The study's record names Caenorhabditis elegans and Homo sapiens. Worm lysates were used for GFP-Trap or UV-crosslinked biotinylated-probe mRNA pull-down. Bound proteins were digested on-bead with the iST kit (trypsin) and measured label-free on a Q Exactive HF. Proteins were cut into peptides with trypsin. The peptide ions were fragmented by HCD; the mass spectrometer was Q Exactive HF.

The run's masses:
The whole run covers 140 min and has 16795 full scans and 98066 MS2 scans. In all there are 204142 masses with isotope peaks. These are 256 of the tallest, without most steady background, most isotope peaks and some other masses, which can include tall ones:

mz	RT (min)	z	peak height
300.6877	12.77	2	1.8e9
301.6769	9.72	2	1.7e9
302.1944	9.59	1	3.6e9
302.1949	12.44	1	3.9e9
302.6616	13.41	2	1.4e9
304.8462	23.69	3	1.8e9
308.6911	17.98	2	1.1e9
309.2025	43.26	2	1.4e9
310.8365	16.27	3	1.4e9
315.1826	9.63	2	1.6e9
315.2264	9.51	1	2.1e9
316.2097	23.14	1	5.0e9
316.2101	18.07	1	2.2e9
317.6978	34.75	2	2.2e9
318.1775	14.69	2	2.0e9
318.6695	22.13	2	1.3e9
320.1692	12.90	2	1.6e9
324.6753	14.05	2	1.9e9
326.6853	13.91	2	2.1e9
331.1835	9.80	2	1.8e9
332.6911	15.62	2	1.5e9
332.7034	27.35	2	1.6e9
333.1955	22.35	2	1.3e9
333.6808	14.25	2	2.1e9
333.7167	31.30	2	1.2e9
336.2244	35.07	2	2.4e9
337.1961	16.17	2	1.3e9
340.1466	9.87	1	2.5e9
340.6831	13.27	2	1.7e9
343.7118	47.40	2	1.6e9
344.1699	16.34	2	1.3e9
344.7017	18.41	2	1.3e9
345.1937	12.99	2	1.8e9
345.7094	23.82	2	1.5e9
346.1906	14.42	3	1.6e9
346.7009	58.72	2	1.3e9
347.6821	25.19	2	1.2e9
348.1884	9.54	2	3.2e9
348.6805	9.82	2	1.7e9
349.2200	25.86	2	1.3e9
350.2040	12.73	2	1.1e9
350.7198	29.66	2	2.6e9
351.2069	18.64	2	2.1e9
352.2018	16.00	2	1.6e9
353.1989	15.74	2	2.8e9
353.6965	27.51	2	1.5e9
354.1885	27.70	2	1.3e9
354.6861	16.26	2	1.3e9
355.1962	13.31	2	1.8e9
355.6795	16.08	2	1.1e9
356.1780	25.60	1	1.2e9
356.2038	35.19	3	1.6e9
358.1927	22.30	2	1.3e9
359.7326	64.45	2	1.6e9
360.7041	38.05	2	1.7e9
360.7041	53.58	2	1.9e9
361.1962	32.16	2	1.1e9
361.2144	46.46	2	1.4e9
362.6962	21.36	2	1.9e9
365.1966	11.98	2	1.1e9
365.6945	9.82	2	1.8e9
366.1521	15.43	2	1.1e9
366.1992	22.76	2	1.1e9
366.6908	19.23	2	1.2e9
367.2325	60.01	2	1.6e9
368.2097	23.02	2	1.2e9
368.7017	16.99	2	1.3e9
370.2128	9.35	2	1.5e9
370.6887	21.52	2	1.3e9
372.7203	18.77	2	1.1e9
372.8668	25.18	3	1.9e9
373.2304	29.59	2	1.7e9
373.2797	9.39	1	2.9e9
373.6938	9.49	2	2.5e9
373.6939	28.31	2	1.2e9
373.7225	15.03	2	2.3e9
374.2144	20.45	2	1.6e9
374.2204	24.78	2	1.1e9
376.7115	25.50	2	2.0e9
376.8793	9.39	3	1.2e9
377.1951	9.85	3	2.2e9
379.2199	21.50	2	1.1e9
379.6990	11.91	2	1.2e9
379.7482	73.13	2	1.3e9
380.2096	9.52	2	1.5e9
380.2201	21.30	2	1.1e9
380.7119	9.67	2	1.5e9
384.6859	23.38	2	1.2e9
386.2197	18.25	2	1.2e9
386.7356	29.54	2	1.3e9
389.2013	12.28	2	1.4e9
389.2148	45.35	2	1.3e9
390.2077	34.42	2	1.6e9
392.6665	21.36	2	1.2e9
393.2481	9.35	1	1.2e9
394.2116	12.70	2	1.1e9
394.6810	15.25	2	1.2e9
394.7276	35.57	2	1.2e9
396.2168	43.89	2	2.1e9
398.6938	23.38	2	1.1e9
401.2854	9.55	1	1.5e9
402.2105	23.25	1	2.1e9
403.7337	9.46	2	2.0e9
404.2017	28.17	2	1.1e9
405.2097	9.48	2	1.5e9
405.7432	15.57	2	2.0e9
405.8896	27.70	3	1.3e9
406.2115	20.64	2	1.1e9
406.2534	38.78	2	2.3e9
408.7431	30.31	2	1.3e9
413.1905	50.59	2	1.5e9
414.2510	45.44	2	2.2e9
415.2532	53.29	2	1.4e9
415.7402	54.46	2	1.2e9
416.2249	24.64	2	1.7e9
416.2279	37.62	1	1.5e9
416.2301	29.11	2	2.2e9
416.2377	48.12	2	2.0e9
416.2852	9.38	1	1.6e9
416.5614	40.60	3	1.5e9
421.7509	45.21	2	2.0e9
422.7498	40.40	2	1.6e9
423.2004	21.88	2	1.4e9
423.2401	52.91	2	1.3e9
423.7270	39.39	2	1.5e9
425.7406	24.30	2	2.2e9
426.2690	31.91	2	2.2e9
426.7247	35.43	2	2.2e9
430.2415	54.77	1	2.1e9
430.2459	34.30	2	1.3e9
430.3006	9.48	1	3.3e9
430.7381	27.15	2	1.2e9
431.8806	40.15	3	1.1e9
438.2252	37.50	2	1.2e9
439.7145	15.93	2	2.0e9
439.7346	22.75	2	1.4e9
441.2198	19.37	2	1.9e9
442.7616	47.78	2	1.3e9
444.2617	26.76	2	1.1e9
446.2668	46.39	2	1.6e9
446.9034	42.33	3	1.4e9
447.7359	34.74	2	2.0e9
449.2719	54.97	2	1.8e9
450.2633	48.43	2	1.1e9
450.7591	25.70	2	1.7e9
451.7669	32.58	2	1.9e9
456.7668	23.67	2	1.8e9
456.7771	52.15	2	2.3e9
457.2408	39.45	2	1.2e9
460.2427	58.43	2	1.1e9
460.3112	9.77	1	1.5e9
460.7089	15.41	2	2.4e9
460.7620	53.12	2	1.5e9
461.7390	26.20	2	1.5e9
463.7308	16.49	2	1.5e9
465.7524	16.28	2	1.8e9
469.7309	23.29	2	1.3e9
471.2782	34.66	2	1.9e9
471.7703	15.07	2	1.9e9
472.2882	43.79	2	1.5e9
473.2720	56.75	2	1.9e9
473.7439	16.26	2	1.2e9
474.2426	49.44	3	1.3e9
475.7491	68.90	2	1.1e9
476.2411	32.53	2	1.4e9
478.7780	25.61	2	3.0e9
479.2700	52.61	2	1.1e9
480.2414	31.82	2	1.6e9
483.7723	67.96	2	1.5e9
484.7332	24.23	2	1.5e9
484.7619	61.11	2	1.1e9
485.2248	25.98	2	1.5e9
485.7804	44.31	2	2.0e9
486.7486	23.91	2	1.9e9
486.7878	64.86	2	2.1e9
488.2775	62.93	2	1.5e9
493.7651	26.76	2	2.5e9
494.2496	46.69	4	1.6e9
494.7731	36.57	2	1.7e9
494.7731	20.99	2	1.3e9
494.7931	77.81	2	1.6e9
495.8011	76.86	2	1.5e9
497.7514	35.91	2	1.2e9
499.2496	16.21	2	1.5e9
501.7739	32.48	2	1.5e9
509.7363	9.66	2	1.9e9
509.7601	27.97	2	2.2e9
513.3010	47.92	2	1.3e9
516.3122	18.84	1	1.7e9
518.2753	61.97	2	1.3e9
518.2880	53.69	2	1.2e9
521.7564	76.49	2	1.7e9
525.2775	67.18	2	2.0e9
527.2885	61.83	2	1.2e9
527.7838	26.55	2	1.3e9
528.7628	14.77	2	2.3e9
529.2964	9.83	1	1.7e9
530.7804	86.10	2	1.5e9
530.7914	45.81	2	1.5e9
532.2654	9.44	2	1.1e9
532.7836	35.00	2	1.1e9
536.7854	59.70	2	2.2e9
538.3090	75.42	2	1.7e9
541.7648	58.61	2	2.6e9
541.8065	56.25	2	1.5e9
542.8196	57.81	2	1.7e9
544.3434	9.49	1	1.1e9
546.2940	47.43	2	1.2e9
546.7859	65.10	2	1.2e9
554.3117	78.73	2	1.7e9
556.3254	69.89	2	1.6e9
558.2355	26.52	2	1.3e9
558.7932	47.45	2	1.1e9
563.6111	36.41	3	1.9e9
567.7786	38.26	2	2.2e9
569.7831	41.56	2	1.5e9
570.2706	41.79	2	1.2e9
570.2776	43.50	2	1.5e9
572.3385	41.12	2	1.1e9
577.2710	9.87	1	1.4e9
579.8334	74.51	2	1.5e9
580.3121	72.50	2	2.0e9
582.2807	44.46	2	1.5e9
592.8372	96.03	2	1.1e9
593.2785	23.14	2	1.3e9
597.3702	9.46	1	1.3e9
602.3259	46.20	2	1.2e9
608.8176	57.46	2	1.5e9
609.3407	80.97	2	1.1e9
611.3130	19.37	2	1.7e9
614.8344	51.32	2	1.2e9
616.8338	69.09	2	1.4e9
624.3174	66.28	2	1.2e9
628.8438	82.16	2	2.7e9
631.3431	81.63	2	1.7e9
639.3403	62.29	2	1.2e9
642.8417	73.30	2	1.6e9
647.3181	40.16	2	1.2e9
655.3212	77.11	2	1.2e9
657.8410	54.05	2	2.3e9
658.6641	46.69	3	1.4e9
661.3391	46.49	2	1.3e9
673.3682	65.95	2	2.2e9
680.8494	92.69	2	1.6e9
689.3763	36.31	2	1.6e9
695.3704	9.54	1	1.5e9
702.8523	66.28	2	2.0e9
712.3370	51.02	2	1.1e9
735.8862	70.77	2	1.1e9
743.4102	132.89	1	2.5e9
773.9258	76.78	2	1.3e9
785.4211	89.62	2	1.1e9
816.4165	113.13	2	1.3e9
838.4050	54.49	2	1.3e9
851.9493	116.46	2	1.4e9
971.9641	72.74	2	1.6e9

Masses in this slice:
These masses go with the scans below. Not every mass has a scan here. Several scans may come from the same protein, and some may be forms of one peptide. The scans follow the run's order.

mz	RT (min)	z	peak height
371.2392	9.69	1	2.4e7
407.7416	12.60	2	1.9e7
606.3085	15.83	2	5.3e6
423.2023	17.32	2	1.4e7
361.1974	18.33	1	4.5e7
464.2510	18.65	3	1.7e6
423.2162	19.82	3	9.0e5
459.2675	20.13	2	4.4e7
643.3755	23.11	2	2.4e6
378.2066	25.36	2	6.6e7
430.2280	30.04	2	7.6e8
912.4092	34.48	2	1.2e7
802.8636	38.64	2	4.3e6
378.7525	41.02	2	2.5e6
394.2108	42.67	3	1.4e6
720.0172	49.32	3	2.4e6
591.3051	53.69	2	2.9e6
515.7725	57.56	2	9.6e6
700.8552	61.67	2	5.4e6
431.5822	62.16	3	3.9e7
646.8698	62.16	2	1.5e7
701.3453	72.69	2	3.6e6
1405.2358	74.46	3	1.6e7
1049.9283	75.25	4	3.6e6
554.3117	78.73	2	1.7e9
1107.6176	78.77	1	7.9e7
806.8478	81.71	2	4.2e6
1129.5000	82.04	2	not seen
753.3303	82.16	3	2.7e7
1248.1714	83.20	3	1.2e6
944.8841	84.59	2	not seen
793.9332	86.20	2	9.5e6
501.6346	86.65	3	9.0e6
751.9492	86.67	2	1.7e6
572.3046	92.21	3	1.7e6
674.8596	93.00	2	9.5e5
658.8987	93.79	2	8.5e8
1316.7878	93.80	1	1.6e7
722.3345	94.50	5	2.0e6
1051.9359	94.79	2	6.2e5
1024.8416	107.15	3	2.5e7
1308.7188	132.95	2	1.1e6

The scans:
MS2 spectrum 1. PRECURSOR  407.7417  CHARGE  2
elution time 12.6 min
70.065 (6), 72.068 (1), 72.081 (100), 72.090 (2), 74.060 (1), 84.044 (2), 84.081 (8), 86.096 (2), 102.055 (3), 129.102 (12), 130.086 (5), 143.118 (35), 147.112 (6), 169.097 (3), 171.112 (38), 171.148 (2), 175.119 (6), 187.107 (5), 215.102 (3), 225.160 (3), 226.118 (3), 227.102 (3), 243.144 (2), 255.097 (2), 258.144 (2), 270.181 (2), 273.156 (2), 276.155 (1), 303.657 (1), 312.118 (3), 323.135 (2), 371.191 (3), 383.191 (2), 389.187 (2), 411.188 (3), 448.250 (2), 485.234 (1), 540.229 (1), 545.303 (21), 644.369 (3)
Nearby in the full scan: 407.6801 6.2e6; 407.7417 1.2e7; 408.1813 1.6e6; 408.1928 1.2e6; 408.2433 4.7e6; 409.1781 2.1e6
Peak identities: no ion series assigned
Peptide call: no reliable match

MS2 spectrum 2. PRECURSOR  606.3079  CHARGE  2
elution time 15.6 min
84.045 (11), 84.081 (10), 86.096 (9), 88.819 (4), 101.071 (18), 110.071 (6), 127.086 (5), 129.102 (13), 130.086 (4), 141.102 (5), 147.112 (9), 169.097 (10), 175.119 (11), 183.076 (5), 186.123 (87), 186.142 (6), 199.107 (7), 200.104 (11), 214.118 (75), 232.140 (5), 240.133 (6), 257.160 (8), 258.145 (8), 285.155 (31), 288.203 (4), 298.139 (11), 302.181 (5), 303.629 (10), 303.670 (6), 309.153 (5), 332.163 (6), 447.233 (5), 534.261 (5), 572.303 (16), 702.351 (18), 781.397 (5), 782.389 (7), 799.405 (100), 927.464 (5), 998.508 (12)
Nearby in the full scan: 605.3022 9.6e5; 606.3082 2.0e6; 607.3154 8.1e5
Peak identities: Imm-Q-NH3 at 84.045; Imm-Q at 101.071; PA-CO internal at 141.102; PA internal at 169.097; y1+ at 175.119; a2+ at 186.123; AQ internal at 200.104; b2+ at 214.118; y2+ at 232.140; a3+ at 257.160; b3+ at 285.155; y4+ at 447.233; y5+ at 534.261; y7+ at 702.351; y8-H2O+ at 781.397; y8+ at 799.405; y9+ at 927.464; y10+ at 998.508
Peptide call: NVAQPPASSQGR (firm)

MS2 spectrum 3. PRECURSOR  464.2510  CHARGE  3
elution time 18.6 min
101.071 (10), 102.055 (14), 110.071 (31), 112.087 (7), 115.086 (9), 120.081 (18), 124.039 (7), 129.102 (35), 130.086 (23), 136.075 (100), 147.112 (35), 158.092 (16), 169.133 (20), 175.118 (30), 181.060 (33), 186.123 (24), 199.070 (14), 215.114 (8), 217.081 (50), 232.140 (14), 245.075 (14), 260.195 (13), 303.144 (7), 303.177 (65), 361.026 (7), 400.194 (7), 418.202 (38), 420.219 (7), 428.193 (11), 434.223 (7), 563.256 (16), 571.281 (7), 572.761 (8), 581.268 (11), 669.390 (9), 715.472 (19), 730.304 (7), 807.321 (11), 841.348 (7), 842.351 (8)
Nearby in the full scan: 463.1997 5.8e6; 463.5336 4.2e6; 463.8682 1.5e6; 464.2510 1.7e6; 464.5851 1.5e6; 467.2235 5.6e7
Peak identities: Imm-Q at 101.071; Imm-E at 102.055; Imm-H at 110.071; y1-H2O+ at 129.102; y1-NH3+ at 130.086; y1+ at 147.112; y4+ at 434.223; y5+ at 571.281
Peptide call: LSQHQLIHTGEK (fair)

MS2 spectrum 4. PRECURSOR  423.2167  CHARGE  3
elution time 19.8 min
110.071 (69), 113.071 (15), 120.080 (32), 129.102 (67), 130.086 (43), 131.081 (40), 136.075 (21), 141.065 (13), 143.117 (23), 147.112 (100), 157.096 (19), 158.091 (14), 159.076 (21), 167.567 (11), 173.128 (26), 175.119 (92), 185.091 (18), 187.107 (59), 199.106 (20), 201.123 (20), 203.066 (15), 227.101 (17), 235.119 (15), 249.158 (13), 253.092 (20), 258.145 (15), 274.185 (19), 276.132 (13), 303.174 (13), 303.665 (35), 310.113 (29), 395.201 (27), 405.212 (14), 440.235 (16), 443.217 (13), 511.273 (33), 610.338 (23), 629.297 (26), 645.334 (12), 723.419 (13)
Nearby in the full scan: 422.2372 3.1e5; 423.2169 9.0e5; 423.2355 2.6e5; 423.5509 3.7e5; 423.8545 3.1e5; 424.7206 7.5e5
Peak identities: Imm-H at 110.071; a2+ at 131.081; b2-H2O+ at 141.065; y1-NH3+ at 158.091; b2+ at 159.076; y1+ at 175.119; y2+ at 303.174; y3+ at 440.235; y4+ at 511.273; y5+ at 610.338; y6+ at 723.419
Peptide call: ASDSPSLVAHQR (firm)

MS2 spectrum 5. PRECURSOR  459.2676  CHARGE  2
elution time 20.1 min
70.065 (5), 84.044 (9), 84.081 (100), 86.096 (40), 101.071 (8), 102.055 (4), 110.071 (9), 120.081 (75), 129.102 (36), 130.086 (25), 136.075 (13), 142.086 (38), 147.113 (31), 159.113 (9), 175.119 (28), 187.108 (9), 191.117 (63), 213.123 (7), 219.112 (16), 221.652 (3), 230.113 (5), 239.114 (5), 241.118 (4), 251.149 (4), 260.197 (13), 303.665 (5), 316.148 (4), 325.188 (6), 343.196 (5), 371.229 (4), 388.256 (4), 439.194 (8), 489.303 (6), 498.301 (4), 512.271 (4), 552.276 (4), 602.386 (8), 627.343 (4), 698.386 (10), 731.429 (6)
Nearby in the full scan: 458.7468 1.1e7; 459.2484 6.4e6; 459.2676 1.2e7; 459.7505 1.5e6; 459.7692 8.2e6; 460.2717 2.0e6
Peak identities: Imm-E-H2O at 84.044; Imm-K-NH3 at 84.081; Imm-L/I at 86.096; Imm-Q at 101.071; Imm-E at 102.055; y1-H2O+ at 129.102; y1-NH3+ at 130.086; y1+ at 147.113; a1+ at 159.113; y2+ at 260.197; b2+ at 316.148; LTQ-H2O internal at 325.188; LTQ internal at 343.196; y3-NH3+ at 371.229; y3+ at 388.256; y4+ at 489.303; b4-H2O+ at 512.271; y5+ at 602.386; y6+ at 731.429
Peptide call: K[Carboxymethyl]ELTQIK (fair)

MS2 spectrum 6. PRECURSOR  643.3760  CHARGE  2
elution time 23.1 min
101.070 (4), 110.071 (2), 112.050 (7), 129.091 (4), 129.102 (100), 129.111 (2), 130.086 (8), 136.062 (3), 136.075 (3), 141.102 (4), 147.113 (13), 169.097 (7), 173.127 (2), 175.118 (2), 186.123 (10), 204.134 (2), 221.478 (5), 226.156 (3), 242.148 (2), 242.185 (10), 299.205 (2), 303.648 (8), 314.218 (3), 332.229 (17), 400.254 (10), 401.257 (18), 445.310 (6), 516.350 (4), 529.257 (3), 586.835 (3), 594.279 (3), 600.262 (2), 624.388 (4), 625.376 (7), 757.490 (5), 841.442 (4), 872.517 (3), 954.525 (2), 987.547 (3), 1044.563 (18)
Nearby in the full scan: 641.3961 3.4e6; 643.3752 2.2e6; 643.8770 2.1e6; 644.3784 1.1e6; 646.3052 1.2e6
Peak identities: Imm-Q at 101.070; y1-H2O+ at 129.102; y1-NH3+ at 130.086; y1+ at 147.113; b2+ at 242.185; b3+ at 299.205; y2-H2O+ at 314.218; y2+ at 332.229; y3+ at 445.310; y4+ at 516.350; b5+ at 529.257; y10++ at 586.835; y6+ at 757.490; b8+ at 841.442; y7+ at 872.517; b9+ at 954.525; y8+ at 987.547; y9+ at 1044.563
Peptide call: LKGDDLQAIK[Carbamidomethyl]K (fair)

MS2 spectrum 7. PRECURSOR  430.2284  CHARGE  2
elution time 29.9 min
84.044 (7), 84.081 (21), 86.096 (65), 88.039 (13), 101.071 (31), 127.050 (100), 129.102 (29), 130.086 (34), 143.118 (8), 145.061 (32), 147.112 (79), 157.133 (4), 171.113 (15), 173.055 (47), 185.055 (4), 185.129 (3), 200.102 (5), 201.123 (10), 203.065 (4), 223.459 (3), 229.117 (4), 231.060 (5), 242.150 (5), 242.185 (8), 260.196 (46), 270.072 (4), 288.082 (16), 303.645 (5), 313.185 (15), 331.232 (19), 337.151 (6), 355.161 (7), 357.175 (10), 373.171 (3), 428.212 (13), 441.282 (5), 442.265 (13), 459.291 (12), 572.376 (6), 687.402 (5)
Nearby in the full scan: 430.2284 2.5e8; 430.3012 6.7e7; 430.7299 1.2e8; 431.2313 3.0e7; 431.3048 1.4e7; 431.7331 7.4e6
Peak identities: Imm-Q-NH3 at 84.044; Imm-K-NH3 at 84.081; Imm-L/I at 86.096; Imm-D at 88.039; Imm-Q at 101.071; y1-H2O+ at 129.102; y1-NH3+ at 130.086; a2+ at 145.061; y1+ at 147.112; AI-CO internal at 157.133; b2+ at 173.055; AI internal at 185.129; QA internal at 200.102; DL-CO internal at 201.123; DD-CO internal at 203.065; DL internal at 229.117; DD internal at 231.060; LQ internal at 242.150; y2-H2O+ at 242.185; y2+ at 260.196; b3-H2O+ at 270.072; b3+ at 288.082; LQA internal at 313.185; y3+ at 331.232; DLQ internal at 357.175; DLQA internal at 428.212; y4-H2O+ at 441.282; y4-NH3+ at 442.265; y4+ at 459.291; y5+ at 572.376; y6+ at 687.402
Peptide call: GDDLQAIK (firm)

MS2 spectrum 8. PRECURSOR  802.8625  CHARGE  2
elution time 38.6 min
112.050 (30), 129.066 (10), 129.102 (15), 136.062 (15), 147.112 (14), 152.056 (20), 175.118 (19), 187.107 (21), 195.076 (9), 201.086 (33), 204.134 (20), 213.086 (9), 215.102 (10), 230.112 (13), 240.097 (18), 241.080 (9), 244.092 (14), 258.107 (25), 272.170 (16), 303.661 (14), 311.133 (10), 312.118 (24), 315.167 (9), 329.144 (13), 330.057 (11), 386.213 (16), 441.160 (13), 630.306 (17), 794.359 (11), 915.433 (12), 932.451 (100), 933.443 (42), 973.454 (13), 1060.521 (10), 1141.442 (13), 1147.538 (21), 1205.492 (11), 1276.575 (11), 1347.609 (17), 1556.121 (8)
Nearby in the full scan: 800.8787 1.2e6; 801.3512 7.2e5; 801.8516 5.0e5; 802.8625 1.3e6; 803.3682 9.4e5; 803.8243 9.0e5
Peak identities: no ion series assigned
Peptide call: no peptide assigned

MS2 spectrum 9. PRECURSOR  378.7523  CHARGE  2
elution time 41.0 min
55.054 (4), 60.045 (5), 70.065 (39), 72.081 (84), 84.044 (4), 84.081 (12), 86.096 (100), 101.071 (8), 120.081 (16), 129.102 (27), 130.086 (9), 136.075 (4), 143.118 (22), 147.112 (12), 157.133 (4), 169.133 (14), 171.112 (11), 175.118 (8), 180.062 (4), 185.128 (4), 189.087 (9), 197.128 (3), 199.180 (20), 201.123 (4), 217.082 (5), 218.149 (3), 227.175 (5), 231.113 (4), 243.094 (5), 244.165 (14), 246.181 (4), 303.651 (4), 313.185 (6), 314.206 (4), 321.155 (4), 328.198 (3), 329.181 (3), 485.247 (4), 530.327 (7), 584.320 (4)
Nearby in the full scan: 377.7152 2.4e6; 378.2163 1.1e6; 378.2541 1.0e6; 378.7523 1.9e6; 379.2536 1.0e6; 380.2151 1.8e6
Peak identities: Imm-Q-NH3 at 84.044; Imm-K-NH3 at 84.081; Imm-L/I at 86.096; Imm-Q at 101.071; y1-H2O+ at 129.102; y1-NH3+ at 130.086; y1+ at 147.112; a2+ at 199.180; y2-NH3+ at 201.123; y2+ at 218.149; b2+ at 227.175; AIQ internal at 313.185; y3-H2O+ at 328.198; y3-NH3+ at 329.181; y5+ at 530.327
Peptide call: LLAIQAK (good)

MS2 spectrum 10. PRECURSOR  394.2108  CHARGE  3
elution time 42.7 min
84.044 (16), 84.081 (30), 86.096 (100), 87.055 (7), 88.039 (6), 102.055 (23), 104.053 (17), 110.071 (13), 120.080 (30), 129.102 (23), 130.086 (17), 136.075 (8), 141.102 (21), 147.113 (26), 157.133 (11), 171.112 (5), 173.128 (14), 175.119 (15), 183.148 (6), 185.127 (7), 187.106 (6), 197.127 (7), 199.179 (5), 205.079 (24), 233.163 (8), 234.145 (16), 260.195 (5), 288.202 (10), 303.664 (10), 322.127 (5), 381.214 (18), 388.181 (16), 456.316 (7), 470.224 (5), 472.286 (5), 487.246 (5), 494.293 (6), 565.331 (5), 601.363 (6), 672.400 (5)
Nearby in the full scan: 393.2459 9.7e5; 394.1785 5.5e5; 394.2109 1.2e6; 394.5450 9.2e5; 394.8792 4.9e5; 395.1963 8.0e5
Peak identities: Imm-E-H2O at 84.044; Imm-K-NH3 at 84.081; Imm-L/I at 86.096; Imm-D at 88.039; Imm-E at 102.055; Imm-F at 120.080; y1-H2O+ at 129.102; y1-NH3+ at 130.086; y1+ at 147.113; AI-CO internal at 157.133; AI internal at 185.127; y2+ at 234.145; y3+ at 381.214; b3+ at 388.181; b4-NH3+ at 470.224; b4+ at 487.246; y4+ at 494.293; y5+ at 565.331
Peptide call: K[Carbamidomethyl]SDVEAIFSK (tentative); alternatively [Carbamidomethyl]-KSDVEAIFSK (speculative)
The site of the modification is ambiguous.

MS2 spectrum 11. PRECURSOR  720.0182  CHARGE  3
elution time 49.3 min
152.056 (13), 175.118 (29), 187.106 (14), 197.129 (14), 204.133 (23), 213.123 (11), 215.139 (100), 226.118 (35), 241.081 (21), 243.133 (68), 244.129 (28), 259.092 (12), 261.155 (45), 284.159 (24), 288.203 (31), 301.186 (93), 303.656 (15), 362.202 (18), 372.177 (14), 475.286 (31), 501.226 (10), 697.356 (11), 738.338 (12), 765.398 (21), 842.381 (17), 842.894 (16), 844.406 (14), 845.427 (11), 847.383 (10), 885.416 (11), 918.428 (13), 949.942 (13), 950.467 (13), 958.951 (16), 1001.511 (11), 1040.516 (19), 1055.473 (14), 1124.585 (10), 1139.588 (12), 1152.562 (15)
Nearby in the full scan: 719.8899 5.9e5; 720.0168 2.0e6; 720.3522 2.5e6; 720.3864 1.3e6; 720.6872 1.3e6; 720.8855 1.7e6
Peak identities: a2+ at 215.139; EE-H2O internal at 241.081; b2+ at 243.133; y2-NH3+ at 244.129; EE internal at 259.092; y2+ at 261.155; y3+ at 362.202; b3+ at 372.177; y4+ at 475.286; b4+ at 501.226; y13++ at 765.398; b14++ at 842.381; y15-NH3++ at 885.416; y16-NH3++ at 949.942; b8+ at 950.467
Peptide call: LEEEQHALFARDEDLTNK (good)

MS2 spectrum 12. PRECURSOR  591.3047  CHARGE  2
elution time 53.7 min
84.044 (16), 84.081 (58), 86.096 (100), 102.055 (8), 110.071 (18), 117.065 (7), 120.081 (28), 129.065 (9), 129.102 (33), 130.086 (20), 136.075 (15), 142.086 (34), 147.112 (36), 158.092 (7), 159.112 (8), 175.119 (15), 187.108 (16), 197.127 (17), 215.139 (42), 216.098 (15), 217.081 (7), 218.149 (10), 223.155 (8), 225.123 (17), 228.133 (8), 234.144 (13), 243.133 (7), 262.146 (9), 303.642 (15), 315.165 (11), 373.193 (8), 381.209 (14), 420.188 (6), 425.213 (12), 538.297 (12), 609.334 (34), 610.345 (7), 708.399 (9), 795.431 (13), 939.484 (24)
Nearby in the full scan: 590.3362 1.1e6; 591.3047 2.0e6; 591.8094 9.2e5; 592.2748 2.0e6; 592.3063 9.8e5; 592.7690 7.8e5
Peak identities: Imm-E-H2O at 84.044; Imm-L/I at 86.096; a1+ at 102.055; Imm-Y at 136.075; y1-NH3+ at 158.092; SV-CO internal at 159.112; y1+ at 175.119; SV internal at 187.108; a2+ at 215.139; b2-H2O+ at 225.123; b2+ at 243.133; y2+ at 262.146; y3+ at 425.213; y4+ at 538.297; y5+ at 609.334; y6+ at 708.399; y7+ at 795.431; y9+ at 939.484
Peptide call: ELGSSVALYSR (good)

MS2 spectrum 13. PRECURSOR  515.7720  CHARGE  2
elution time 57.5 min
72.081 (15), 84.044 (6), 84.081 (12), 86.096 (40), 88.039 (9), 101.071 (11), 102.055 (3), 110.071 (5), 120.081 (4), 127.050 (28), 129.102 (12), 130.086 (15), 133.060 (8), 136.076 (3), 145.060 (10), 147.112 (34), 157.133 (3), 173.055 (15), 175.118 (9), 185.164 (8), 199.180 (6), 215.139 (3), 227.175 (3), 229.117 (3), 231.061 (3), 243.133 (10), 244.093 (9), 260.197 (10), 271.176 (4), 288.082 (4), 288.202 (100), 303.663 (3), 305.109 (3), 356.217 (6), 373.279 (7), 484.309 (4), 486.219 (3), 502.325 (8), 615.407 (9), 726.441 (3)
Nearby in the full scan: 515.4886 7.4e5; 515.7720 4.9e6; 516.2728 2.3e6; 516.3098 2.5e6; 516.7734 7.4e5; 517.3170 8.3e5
Peak identities: Imm-E-H2O at 84.044; Imm-K-NH3 at 84.081; Imm-L/I at 86.096; Imm-D at 88.039; Imm-Q at 101.071; Imm-E at 102.055; y1-H2O+ at 129.102; y1-NH3+ at 130.086; a2+ at 145.060; y1+ at 147.112; b2+ at 173.055; y2+ at 260.197; b3+ at 288.082; LEL internal at 356.217; y3+ at 373.279; y4-H2O+ at 484.309; DQLE internal at 486.219; y4+ at 502.325; y5+ at 615.407; y6-NH3+ at 726.441
Peptide call: GDDQLELIK (firm)

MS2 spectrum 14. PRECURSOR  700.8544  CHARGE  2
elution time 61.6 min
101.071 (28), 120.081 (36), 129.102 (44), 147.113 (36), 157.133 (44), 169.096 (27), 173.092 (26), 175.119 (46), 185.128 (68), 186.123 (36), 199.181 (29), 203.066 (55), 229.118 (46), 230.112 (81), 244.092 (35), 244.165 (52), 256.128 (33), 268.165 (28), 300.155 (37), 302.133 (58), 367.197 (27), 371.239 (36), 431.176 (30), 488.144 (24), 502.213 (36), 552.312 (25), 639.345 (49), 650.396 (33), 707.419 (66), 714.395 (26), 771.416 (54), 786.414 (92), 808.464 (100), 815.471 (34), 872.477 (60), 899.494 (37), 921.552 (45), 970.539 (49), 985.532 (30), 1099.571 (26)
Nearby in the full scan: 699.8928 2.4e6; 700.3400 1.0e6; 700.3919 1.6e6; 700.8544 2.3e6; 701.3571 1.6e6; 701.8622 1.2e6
Peak identities: Imm-F at 120.081; y1-H2O+ at 129.102; y1+ at 147.113; y2-H2O+ at 186.123; b2+ at 203.066; VEA internal at 300.155; b3+ at 302.133; y3+ at 367.197; b4+ at 431.176; b5+ at 502.213; y4+ at 552.312; y5+ at 639.345; y6+ at 786.414; y7+ at 899.494; y8+ at 970.539; y9+ at 1099.571
Peptide call: SDVEAIFSK[Carbamidomethyl]YGK (good)

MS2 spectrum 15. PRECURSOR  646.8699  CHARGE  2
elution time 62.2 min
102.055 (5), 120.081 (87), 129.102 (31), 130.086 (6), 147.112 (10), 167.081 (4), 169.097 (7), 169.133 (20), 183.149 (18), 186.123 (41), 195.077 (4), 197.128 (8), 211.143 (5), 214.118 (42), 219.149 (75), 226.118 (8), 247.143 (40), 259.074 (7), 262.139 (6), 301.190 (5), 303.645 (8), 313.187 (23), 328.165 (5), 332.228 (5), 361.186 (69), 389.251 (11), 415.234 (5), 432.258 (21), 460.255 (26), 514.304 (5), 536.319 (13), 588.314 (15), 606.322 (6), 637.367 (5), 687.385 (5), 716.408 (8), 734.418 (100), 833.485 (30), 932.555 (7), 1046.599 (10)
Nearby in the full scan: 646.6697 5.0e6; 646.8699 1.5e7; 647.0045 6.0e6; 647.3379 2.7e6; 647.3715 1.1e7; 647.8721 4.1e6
Peak identities: Imm-F at 120.081; y1-H2O+ at 129.102; y1-NH3+ at 130.086; y1+ at 147.112; VP-CO internal at 169.133; VN-CO internal at 186.123; VP internal at 197.128; VN internal at 214.118; a2+ at 219.149; b2+ at 247.143; VNV internal at 313.187; y2+ at 332.228; b3+ at 361.186; y3+ at 389.251; a4+ at 432.258; b4+ at 460.255; y4+ at 536.319; PTFGK[Carbamidomethyl] internal at 588.314; y5+ at 637.367; y6-H2O+ at 716.408; y6+ at 734.418; y7+ at 833.485; y8+ at 932.555; y9+ at 1046.599
Peptide call: FVNVVPTFGK[Carbamidomethyl]K (good)

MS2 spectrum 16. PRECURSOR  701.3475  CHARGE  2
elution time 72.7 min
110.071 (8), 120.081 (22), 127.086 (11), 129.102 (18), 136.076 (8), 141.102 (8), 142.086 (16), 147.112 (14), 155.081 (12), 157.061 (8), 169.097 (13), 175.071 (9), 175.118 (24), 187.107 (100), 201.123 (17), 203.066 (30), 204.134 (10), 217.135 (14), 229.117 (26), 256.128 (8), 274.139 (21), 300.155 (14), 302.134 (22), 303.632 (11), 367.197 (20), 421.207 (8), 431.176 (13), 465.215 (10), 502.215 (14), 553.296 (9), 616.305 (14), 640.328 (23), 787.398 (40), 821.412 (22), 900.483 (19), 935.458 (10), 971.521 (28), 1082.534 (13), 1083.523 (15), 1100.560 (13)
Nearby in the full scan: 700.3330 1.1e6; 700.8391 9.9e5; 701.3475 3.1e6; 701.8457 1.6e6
Against scan 14, the neutral mass is about 0.99 Da heavier. Recurring here: scan 14's b2+, b3+, b4+, b5+, y1+ and y3+. Moved by the same mass: that scan's y4+ to 553.296, y5+ to 640.328, y6+ to 787.398, y7+ to 900.483, y8+ to 971.521.
Peak identities: Imm-F at 120.081; y1-H2O+ at 129.102; Imm-Y at 136.076; y1+ at 147.112; a2+ at 175.071; y2-NH3+ at 187.107; VE-CO internal at 201.123; b2+ at 203.066; y2+ at 204.134; VE internal at 229.117; a3+ at 274.139; VEA internal at 300.155; b3+ at 302.134; y3+ at 367.197; FSK[Carboxymethyl] internal at 421.207; b4+ at 431.176; b5+ at 502.215; y4+ at 553.296; y5+ at 640.328; y6+ at 787.398; y7+ at 900.483; y8+ at 971.521; y9-NH3+ at 1083.523; y9+ at 1100.560
Peptide call: SDVEAIFSK[Carboxymethyl]YGK (fair)

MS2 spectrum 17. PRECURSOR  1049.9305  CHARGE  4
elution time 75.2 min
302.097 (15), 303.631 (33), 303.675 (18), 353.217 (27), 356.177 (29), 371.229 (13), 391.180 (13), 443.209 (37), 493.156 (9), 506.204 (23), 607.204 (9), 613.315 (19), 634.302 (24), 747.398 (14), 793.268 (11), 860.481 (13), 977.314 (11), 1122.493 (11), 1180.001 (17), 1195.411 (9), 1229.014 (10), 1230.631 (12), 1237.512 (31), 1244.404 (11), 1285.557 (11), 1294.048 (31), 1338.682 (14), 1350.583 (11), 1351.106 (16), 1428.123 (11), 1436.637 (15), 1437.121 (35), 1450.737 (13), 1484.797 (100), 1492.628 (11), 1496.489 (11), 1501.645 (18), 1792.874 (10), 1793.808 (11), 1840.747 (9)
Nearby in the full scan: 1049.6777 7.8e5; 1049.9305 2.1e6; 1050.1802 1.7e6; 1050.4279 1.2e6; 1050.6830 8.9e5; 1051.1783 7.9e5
Peak identities: ADD internal at 302.097; y3+ at 391.180; b4+ at 493.156; y4+ at 506.204; b6+ at 607.204; y5+ at 634.302; y6+ at 747.398; b8+ at 793.268; y7+ at 860.481; b10-H2O+ at 977.314; b12+ at 1195.411; y21-H2O++ at 1229.014; y22-H2O++ at 1285.557; y23++ at 1351.106; y25-H2O++ at 1428.123; y25++ at 1437.121; y26-H2O++ at 1492.628; b15+ at 1496.489; y26++ at 1501.645
Peptide call: M[Oxidation]ESEGGADDSAEEGDLLDDDDN[Ammonia-loss]EDRGDDQLELIKDDEK (speculative); alternatively M[Oxidation]ESEGGADDSAEEGDLLDDDDNEDRGDDQ[Ammonia-loss]LELIKDDEK (speculative)
The site of the modification is ambiguous.

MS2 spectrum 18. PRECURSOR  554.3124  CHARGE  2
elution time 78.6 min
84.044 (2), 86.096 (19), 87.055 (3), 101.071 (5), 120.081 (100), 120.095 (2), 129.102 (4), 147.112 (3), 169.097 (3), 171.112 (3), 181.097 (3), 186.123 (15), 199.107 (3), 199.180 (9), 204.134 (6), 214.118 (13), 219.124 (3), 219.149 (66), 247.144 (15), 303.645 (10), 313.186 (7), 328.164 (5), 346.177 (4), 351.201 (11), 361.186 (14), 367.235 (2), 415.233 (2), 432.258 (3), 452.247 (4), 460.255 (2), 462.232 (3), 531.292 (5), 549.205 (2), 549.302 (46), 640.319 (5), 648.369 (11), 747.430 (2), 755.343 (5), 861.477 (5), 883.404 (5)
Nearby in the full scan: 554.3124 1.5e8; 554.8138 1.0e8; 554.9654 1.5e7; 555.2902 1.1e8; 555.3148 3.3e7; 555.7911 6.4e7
Against scan 15, this peptide measures about 185.12 Da lighter. Recurring here: scan 15's b2+, b3+, b4+ and y1+. Moved by the same mass: that scan's y3+ to 204.134 (y2+ here), y4+ to 351.201 (y3+ here), y5+ to 452.247 (y4+ here), y6+ to 549.302 (y5+ here), y7+ to 648.369 (y6+ here).
Peak identities: Imm-N at 87.055; Imm-F at 120.081; y1-H2O+ at 129.102; y1+ at 147.112; PT-CO internal at 171.112; PT-H2O internal at 181.097; y2-H2O+ at 186.123; PT internal at 199.107; y2+ at 204.134; VN internal at 214.118; a2+ at 219.149; b2+ at 247.144; VNV internal at 313.186; PTF-H2O internal at 328.164; PTF internal at 346.177; y3+ at 351.201; b3+ at 361.186; a4+ at 432.258; y4+ at 452.247; b4+ at 460.255; y5-H2O+ at 531.292; y5+ at 549.302; y6+ at 648.369; y7+ at 747.430; y8+ at 861.477
Peptide call: FVNVVPTFGK (firm)

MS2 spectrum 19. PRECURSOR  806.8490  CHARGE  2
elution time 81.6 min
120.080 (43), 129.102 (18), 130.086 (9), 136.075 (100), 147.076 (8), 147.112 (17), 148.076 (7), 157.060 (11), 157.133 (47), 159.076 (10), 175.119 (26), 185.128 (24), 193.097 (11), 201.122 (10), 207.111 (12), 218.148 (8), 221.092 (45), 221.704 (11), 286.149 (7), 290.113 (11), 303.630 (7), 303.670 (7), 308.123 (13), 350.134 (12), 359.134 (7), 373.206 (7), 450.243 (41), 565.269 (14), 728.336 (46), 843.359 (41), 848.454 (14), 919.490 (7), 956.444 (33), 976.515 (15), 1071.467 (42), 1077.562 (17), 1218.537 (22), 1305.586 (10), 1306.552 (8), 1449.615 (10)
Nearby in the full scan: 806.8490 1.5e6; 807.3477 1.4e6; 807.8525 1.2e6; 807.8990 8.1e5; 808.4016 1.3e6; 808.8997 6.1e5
Peak identities: Imm-F at 120.080; Imm-Y at 136.075; y1+ at 175.119; a2+ at 193.097; b2+ at 221.092; y2-NH3+ at 286.149; b3-H2O+ at 290.113; b3+ at 308.123; SFD internal at 350.134; y3+ at 450.243; y4+ at 565.269; y5+ at 728.336; y6+ at 843.359; y7+ at 956.444; y8+ at 1071.467; y9+ at 1218.537; y10+ at 1305.586; y12+ at 1449.615
Peptide call: YGSSFDLDYDFQR (firm)

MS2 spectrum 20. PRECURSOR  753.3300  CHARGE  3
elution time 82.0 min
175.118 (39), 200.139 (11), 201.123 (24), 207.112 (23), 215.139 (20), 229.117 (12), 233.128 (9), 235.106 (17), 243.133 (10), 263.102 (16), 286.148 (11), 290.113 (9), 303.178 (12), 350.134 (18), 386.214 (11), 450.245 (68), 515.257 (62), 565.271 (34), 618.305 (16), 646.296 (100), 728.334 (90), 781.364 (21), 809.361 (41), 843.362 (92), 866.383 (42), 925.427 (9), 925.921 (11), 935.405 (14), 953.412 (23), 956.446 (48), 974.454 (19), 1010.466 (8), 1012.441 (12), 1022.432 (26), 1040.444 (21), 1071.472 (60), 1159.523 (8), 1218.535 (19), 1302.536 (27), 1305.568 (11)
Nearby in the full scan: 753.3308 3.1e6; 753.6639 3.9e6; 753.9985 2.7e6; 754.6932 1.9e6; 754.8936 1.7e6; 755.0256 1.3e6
Against scan 19, the neutral mass is about 645.28 Da heavier. Shared peaks include scan 19's y3+, y4+, y5+, y6+, y7+, y8+, y9+ and y10+. Shifted by that mass: scan 19's b2+ to 866.383 (b8+ here), b3+ to 953.412 (b9+ here).
Peak identities: y1+ at 175.118; DL-CO internal at 201.123; SF-CO internal at 207.112; DL internal at 229.117; SF internal at 235.106; FD internal at 263.102; y2-NH3+ at 286.148; y2+ at 303.178; SFD internal at 350.134; b4+ at 386.214; y3+ at 450.245; b5+ at 515.257; y4+ at 565.271; a6+ at 618.305; b6+ at 646.296; y5+ at 728.334; a7+ at 781.364; b7+ at 809.361; y6+ at 843.362; b8+ at 866.383; b9-H2O+ at 935.405; b9+ at 953.412; y7+ at 956.446; b10-H2O+ at 1022.432; b10+ at 1040.444; y8+ at 1071.472; y9+ at 1218.535; b12+ at 1302.536; y10+ at 1305.568
Peptide call: RSAAEMYGSSFDLDYDFQR (firm)

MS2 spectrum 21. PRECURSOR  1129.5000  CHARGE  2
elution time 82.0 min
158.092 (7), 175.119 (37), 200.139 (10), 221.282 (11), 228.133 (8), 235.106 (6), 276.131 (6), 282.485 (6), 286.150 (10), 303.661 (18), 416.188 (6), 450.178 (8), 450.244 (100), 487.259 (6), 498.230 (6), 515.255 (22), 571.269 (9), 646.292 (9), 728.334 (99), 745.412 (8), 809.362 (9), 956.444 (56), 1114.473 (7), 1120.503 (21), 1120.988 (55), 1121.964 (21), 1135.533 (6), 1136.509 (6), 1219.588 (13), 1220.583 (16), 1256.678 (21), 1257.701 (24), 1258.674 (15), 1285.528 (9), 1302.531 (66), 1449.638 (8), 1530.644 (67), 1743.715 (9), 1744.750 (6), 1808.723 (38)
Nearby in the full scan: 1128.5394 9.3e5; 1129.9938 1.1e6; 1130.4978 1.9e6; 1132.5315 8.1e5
Same neutral mass as scan 20, in a different charge state and at about the same time. Recurring here: scan 20's b5+, b6+, b7+, b12+, y1+, y3+, y5+ and y7+.
Peak identities: y1-NH3+ at 158.092; y1+ at 175.119; SF internal at 235.106; FQ internal at 276.131; y2-NH3+ at 286.150; y3+ at 450.244; a5+ at 487.259; b5-NH3+ at 498.230; b5+ at 515.255; b6+ at 646.292; y5+ at 728.334; b7+ at 809.362; y7+ at 956.444; precursor-H2O++ at 1120.503; precursor-NH3++ at 1120.988; b12-NH3+ at 1285.528; b12+ at 1302.531; y12+ at 1449.638; b14+ at 1530.644; y14+ at 1743.715; b16+ at 1808.723
Peptide call: RSAAEMYGSSFDLDYDFQR (good)

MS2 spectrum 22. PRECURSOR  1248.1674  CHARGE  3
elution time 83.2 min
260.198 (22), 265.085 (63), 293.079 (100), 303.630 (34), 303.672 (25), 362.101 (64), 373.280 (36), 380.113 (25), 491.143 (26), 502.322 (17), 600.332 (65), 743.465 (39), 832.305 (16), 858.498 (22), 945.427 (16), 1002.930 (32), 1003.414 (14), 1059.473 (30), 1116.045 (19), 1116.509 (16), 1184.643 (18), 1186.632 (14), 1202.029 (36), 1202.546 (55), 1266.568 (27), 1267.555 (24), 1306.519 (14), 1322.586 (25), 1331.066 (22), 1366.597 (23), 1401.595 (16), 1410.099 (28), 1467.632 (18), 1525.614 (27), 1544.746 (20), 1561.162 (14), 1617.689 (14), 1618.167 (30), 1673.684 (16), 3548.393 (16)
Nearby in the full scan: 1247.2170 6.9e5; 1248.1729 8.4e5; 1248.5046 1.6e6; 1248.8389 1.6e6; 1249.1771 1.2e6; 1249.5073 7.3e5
Compared with scan 13, the neutral mass is about 2711.95 Da heavier. Shared peaks include that scan's y2+, y3+ and y4+.
Peak identities: y2+ at 260.198; a2+ at 265.085; b2+ at 293.079; b3-H2O+ at 362.101; y3+ at 373.280; b3+ at 380.113; b4-H2O+ at 491.143; y4+ at 502.322; y6+ at 743.465; y7+ at 858.498; y16++ at 945.427; y17++ at 1002.930; y18++ at 1059.473; y10+ at 1186.632; y21++ at 1202.029; y22++ at 1266.568; y23-NH3++ at 1322.586; y23++ at 1331.066; y24++ at 1366.597; y25-NH3++ at 1401.595; y25++ at 1410.099; y26++ at 1467.632; y13+ at 1544.746; y30++ at 1617.689; y31-NH3++ at 1673.684
Peptide call: M[Dioxidation]ESEGGADDSAEEGDLLDDDDNEDRGDDQLELIK (good)

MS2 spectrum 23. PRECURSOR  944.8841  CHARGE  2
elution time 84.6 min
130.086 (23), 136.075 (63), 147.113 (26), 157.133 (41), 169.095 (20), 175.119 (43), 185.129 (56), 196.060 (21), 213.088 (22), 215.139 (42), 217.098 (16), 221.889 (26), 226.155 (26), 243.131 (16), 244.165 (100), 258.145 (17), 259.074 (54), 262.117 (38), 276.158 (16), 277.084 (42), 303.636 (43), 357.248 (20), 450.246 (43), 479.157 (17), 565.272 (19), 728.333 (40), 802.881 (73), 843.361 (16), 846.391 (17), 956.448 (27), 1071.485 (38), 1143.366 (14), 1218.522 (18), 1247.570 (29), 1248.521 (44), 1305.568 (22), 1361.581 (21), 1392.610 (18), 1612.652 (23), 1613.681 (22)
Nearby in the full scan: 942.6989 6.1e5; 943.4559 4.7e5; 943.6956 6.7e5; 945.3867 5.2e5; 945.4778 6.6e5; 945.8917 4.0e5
Relative to scan 19, the neutral mass is about 276.07 Da heavier. The peaks in common include that scan's y3+, y4+, y5+, y6+, y7+, y8+, y9+ and y10+.
Peak identities: Imm-Y at 136.075; y1+ at 175.119; b2-CH4SO+ at 213.088; b2-H2O+ at 259.074; b2+ at 277.084; y3+ at 450.246; b4-H2O+ at 479.157; y4+ at 565.272; y5+ at 728.333; y6+ at 843.361; y7+ at 956.448; y8+ at 1071.485; y9+ at 1218.522; y10+ at 1305.568; y11+ at 1392.610
Peptide call: EM[Oxidation]YGSSFDLDYDFQR (firm)

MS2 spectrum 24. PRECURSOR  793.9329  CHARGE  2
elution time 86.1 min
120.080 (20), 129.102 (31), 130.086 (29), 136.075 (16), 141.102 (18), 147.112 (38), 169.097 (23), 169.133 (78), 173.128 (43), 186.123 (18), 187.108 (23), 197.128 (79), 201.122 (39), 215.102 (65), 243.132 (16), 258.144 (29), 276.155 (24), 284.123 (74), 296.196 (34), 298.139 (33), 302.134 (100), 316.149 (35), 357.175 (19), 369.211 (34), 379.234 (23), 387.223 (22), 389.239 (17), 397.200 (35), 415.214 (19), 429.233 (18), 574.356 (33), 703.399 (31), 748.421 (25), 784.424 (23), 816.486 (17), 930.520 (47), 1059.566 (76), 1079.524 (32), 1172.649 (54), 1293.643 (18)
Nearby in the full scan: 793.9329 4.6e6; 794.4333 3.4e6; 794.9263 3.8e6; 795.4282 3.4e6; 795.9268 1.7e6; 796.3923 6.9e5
Peak identities: y1-H2O+ at 129.102; y1-NH3+ at 130.086; y1+ at 147.112; SL-CO internal at 173.128; a2+ at 187.108; SL internal at 201.122; b2+ at 215.102; LE internal at 243.132; y2-H2O+ at 258.144; y2+ at 276.155; b3-H2O+ at 284.123; DSL-H2O internal at 298.139; b3+ at 302.134; DSL internal at 316.149; LEN internal at 357.175; a4+ at 387.223; y3+ at 389.239; b4+ at 415.214; DSLL internal at 429.233; y4+ at 574.356; y5+ at 703.399; y6+ at 816.486; y7+ at 930.520; y8+ at 1059.566; y9+ at 1172.649
Peptide call: VDSLLENLEK[Carbamidomethyl]IEK (fair)

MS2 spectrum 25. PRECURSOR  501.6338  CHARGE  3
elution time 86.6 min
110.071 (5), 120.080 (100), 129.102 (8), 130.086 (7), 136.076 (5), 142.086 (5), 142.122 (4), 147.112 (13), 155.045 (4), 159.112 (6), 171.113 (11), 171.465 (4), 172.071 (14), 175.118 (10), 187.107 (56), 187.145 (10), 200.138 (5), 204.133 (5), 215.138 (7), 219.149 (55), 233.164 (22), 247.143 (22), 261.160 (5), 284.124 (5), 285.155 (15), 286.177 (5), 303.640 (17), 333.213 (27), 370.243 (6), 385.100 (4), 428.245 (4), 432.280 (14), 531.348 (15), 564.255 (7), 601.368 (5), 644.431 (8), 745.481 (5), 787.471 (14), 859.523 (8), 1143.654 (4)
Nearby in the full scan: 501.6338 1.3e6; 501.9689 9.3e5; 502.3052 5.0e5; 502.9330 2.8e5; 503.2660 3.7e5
Peak identities: Imm-F at 120.080; y1-H2O+ at 129.102; y1-NH3+ at 130.086; y1+ at 147.112; IG internal at 171.113; GN internal at 172.071; TL-CO internal at 187.145; TL internal at 215.138; a2+ at 219.149; FI-CO internal at 233.164; b2+ at 247.143; FI internal at 261.160; IGN internal at 285.155; VK[Carboxymethyl] internal at 286.177; y2+ at 333.213; NTLV internal at 428.245; y3+ at 432.280; y4+ at 531.348; y5+ at 644.431; y6+ at 745.481; y7+ at 859.523
Peptide call: VFIGNLNTLVVK[Carboxymethyl]K (fair)

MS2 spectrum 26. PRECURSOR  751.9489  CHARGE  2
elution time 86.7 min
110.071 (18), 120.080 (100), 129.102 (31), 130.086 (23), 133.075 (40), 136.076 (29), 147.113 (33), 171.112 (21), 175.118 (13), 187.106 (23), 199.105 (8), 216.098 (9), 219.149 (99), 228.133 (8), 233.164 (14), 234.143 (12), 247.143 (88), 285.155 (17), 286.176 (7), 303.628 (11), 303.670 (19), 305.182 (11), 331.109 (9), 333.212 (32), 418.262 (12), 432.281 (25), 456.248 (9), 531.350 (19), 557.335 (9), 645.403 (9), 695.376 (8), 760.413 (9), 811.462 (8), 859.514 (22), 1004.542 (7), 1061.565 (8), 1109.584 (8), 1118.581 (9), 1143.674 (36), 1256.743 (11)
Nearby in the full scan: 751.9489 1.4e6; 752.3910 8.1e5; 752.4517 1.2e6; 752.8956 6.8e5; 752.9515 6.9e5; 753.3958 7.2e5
Peak identities: Imm-F at 120.080; y1-H2O+ at 129.102; y1-NH3+ at 130.086; y1+ at 147.113; IG internal at 171.112; NT internal at 216.098; a2+ at 219.149; NL internal at 228.133; b2+ at 247.143; IGN internal at 285.155; VK[Carboxymethyl] internal at 286.176; y2+ at 333.212; y3+ at 432.281; y4+ at 531.350; y7+ at 859.514; y10+ at 1143.674; y11+ at 1256.743
Peptide call: VFIGNLNTLVVK[Carboxymethyl]K (fair)

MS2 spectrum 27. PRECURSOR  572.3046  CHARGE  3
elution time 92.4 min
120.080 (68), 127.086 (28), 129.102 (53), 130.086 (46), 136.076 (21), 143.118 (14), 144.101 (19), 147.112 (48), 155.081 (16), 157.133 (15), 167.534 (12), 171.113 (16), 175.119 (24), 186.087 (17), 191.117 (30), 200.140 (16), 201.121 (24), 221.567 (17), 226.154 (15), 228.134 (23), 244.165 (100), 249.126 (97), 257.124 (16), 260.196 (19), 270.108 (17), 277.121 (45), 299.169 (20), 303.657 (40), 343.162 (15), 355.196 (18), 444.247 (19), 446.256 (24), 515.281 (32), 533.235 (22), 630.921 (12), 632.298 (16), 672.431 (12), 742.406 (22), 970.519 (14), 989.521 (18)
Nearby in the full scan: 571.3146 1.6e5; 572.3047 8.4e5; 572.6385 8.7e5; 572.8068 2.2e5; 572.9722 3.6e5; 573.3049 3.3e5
Peak identities: y1-H2O+ at 129.102; y1-NH3+ at 130.086; y1+ at 147.112; GQ internal at 186.087; QV-CO internal at 200.140; y2-H2O+ at 226.154; QV internal at 228.134; y2+ at 244.165; a2+ at 249.126; AGQ internal at 257.124; b2+ at 277.121; NLA internal at 299.169; DIN internal at 343.162; y3-H2O+ at 355.196; y4+ at 444.247; y5+ at 515.281; b5+ at 533.235; b6+ at 632.298; y7+ at 742.406; y9+ at 970.519
Peptide call: M[Dioxidation]IAGQVLDINLAAEPK (good)

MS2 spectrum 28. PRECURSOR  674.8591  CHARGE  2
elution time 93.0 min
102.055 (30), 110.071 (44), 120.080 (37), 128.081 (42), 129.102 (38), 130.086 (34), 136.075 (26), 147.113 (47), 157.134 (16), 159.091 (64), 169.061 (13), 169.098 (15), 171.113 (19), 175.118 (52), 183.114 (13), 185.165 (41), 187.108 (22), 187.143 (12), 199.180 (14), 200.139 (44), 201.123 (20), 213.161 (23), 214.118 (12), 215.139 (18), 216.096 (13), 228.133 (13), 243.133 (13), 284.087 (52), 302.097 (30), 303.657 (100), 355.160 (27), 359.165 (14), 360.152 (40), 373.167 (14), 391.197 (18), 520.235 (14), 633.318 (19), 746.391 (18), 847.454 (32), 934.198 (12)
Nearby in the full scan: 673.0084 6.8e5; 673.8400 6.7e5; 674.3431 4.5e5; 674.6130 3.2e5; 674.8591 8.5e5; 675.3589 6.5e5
Peak identities: Imm-E at 102.055; b2+ at 171.113; y1+ at 175.118; b4-H2O+ at 355.160; b4+ at 373.167; y3+ at 391.197; y4+ at 520.235; y5+ at 633.318; y6+ at 746.391; y7+ at 847.454
Peptide call: VADSKTLLESER selected as M+1 (firm)

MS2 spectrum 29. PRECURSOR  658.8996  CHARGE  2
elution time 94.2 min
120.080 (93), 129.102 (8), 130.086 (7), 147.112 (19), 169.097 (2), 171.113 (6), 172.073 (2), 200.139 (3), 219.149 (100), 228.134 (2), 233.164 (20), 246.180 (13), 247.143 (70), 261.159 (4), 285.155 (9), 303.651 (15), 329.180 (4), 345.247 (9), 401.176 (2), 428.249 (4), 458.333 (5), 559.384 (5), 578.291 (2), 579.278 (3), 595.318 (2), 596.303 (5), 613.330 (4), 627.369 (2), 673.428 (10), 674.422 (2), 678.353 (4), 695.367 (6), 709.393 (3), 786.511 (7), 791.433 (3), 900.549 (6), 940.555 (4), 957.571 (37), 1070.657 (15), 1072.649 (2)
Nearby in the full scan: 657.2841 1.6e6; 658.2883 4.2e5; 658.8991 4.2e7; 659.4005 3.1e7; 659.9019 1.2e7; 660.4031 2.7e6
Peak identities: Imm-F at 120.080; y1-H2O+ at 129.102; y1-NH3+ at 130.086; y1+ at 147.112; IG internal at 171.113; GN internal at 172.073; NL-CO internal at 200.139; a2+ at 219.149; NL internal at 228.134; FI-CO internal at 233.164; y2+ at 246.180; b2+ at 247.143; FI internal at 261.159; IGN internal at 285.155; LNT internal at 329.180; y3+ at 345.247; NTLV internal at 428.249; y4+ at 458.333; y5+ at 559.384; y6+ at 673.428; y7+ at 786.511; y8+ at 900.549; y9-NH3+ at 940.555; y9+ at 957.571; y10+ at 1070.657
Peptide call: VFIGNLNTLVVK (firm)

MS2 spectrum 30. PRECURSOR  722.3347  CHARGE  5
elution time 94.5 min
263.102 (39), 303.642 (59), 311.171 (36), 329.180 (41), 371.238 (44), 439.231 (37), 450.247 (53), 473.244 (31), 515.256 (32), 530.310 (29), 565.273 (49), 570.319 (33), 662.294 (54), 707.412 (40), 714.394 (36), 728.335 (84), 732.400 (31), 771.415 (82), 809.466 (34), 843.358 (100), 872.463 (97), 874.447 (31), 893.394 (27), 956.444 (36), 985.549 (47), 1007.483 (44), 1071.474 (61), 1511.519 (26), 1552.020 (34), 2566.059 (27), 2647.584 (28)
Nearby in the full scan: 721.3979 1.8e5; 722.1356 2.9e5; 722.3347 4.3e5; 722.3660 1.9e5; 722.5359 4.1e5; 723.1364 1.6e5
Peak identities: y3+ at 450.247; b5+ at 515.256; y4+ at 565.273; b6+ at 662.294; y5+ at 728.335; y6+ at 843.358; b17-H2O++ at 893.394; y7+ at 956.444; b19++ at 1007.483; y8+ at 1071.474
Peptide call: RSAAEM[Oxidation]YGSVTEHPSPSPLLSSSFDLDYDFQR selected as M+2 (good)

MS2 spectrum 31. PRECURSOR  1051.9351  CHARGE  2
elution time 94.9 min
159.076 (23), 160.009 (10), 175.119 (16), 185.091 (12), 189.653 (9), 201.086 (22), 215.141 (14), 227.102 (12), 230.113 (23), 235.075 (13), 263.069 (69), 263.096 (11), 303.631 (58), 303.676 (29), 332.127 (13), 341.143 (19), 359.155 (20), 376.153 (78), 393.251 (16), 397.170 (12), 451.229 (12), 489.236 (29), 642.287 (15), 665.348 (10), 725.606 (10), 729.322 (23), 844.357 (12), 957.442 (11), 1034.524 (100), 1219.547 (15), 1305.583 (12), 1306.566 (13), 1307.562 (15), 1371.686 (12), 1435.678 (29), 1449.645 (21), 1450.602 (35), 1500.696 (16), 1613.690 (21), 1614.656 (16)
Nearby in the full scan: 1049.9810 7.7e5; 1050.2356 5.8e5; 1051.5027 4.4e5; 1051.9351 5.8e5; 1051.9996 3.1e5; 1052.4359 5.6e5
Peak identities: b2+ at 159.076; y1+ at 175.119; b3+ at 230.113; AEM internal at 332.127; b4-H2O+ at 341.143; b4+ at 359.155; y3+ at 451.229; y5+ at 729.322; y6+ at 844.357; y7+ at 957.442; y9+ at 1219.547; y10+ at 1306.566; y10+ iso1 at 1307.562; y12+ at 1450.602; y13+ at 1613.690
Peptide call: SAAEMYGSSFDLDYDFQ[Deamidated]R (firm)

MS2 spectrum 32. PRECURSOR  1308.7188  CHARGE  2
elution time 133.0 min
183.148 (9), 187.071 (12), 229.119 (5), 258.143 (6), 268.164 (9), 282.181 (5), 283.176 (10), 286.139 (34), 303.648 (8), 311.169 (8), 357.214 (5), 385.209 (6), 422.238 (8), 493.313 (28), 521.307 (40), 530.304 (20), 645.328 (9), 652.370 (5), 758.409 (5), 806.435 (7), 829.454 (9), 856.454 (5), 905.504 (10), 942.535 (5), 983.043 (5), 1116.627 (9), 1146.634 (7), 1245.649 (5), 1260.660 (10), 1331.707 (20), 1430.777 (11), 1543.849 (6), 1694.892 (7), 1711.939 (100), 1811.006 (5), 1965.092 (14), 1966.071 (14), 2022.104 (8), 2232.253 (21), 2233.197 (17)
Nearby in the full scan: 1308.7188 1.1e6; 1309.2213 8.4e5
Peak identities: b2+ at 187.071; EV internal at 229.119; a3+ at 258.143; PLG internal at 268.164; PAL internal at 282.181; b3+ at 286.139; GPGV internal at 311.169; a4+ at 357.214; b4+ at 385.209; PLGPG internal at 422.238; PLGPGV internal at 521.307; y5+ at 530.304; y6+ at 645.328; b7+ at 652.370; y7+ at 758.409; b9+ at 806.435; y8+ at 829.454; b10+ at 905.504; y9+ at 942.535; y20++ at 983.043; y23++ at 1116.627; y11+ at 1146.634; y12+ at 1260.660; y13+ at 1331.707; y14+ at 1430.777; y15+ at 1543.849; y17-NH3+ at 1694.892; y17+ at 1711.939; y18+ at 1811.006; y20+ at 1965.092; y21+ at 2022.104; y23+ at 2232.253
Peptide call: GEVVPLGPGVPALVANGFLALDVAANR (good)

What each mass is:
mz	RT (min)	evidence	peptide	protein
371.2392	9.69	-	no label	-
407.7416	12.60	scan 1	no label	-
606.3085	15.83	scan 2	NVAQPPASSQGR	LIN28B
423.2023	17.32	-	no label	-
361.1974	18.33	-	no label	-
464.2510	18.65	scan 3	LSQHQLIHTGEK (uncertain)	ZNF7, if the peptide is right
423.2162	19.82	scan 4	ASDSPSLVAHQR	ZNF7
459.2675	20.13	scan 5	K[Carboxymethyl]ELTQIK (uncertain)	HNRNPC (or a close relative), if the peptide is right
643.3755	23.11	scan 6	LKGDDLQAIK[Carbamidomethyl]K (uncertain)	HNRNPC, if the peptide is right
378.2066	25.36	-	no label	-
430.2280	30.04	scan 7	GDDLQAIK	HNRNPC (or a close relative)
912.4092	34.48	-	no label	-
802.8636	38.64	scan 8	no label	-
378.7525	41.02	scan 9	LLAIQAK	BAZ1B
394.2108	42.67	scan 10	K[Carbamidomethyl]SDVEAIFSK (only a guess)	HNRNPC (or a close relative), if the peptide is right
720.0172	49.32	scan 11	LEEEQHALFARDEDLTNK	IKBIP
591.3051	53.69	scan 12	ELGSSVALYSR	TRAP1
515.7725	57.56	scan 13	GDDQLELIK	HNRNPC (or a close relative)
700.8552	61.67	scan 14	SDVEAIFSK[Carbamidomethyl]YGK	HNRNPC (or a close relative)
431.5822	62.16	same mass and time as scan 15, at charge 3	FVNVVPTFGK[Carbamidomethyl]K	FAU
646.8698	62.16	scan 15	FVNVVPTFGK[Carbamidomethyl]K	FAU
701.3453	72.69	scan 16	SDVEAIFSK[Carboxymethyl]YGK (uncertain)	HNRNPC (or a close relative), if the peptide is right
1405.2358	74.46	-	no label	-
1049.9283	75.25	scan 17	M[Oxidation]ESEGGADDSAEEGDLLDDDDN[Ammonia-loss]EDRGDDQLELIKDDEK (only a guess)	HNRNPC, if the peptide is right
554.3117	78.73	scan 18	FVNVVPTFGK	FAU
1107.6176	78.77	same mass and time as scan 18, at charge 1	FVNVVPTFGK	FAU
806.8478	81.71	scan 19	YGSSFDLDYDFQR	a variant or close relative of HNRNPC
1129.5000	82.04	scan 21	RSAAEMYGSSFDLDYDFQR	a variant or close relative of HNRNPC
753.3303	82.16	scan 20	RSAAEMYGSSFDLDYDFQR	a variant or close relative of HNRNPC
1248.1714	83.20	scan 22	M[Dioxidation]ESEGGADDSAEEGDLLDDDDNEDRGDDQLELIK	HNRNPC
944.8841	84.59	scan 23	EM[Oxidation]YGSSFDLDYDFQR	a variant or close relative of HNRNPC
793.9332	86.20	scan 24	VDSLLENLEK[Carbamidomethyl]IEK (uncertain)	HNRNPC (or a close relative), if the peptide is right
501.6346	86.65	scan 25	VFIGNLNTLVVK[Carboxymethyl]K (uncertain)	HNRNPC (or a close relative), if the peptide is right
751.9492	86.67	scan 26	VFIGNLNTLVVK[Carboxymethyl]K (uncertain)	HNRNPC (or a close relative), if the peptide is right
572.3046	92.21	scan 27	M[Dioxidation]IAGQVLDINLAAEPK	HNRNPC
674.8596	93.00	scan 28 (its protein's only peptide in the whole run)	VADSKTLLESER selected as M+1	RNASEH2A (rests on one peptide)
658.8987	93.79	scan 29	VFIGNLNTLVVK	HNRNPC (or a close relative)
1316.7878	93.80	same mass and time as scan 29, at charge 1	VFIGNLNTLVVK	HNRNPC (or a close relative)
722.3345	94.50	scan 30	RSAAEM[Oxidation]YGSVTEHPSPSPLLSSSFDLDYDFQR selected as M+2	HNRNPC
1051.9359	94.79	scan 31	SAAEMYGSSFDLDYDFQ[Deamidated]R	a variant or close relative of HNRNPC
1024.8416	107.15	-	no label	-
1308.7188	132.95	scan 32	GEVVPLGPGVPALVANGFLALDVAANR	KIAA2013

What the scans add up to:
- Scans 7, 13, 14, 19, 20, 21, 22, 23, 27, 29, 30 and 31: 11 peptides of Heterogeneous nuclear ribonucleoproteins C1/C2 (HNRNPC, P07910, Homo sapiens) or of its close relatives. Scans 5, 6, 10, 16, 17, 24, 25 and 26 may belong here too.
- Scans 15 and 18: 2 peptides of Ubiquitin-like FUBI-ribosomal protein eS30 fusion protein (FAU, P62861, Homo sapiens). These scans cover residues 116-126 of its 133 residues.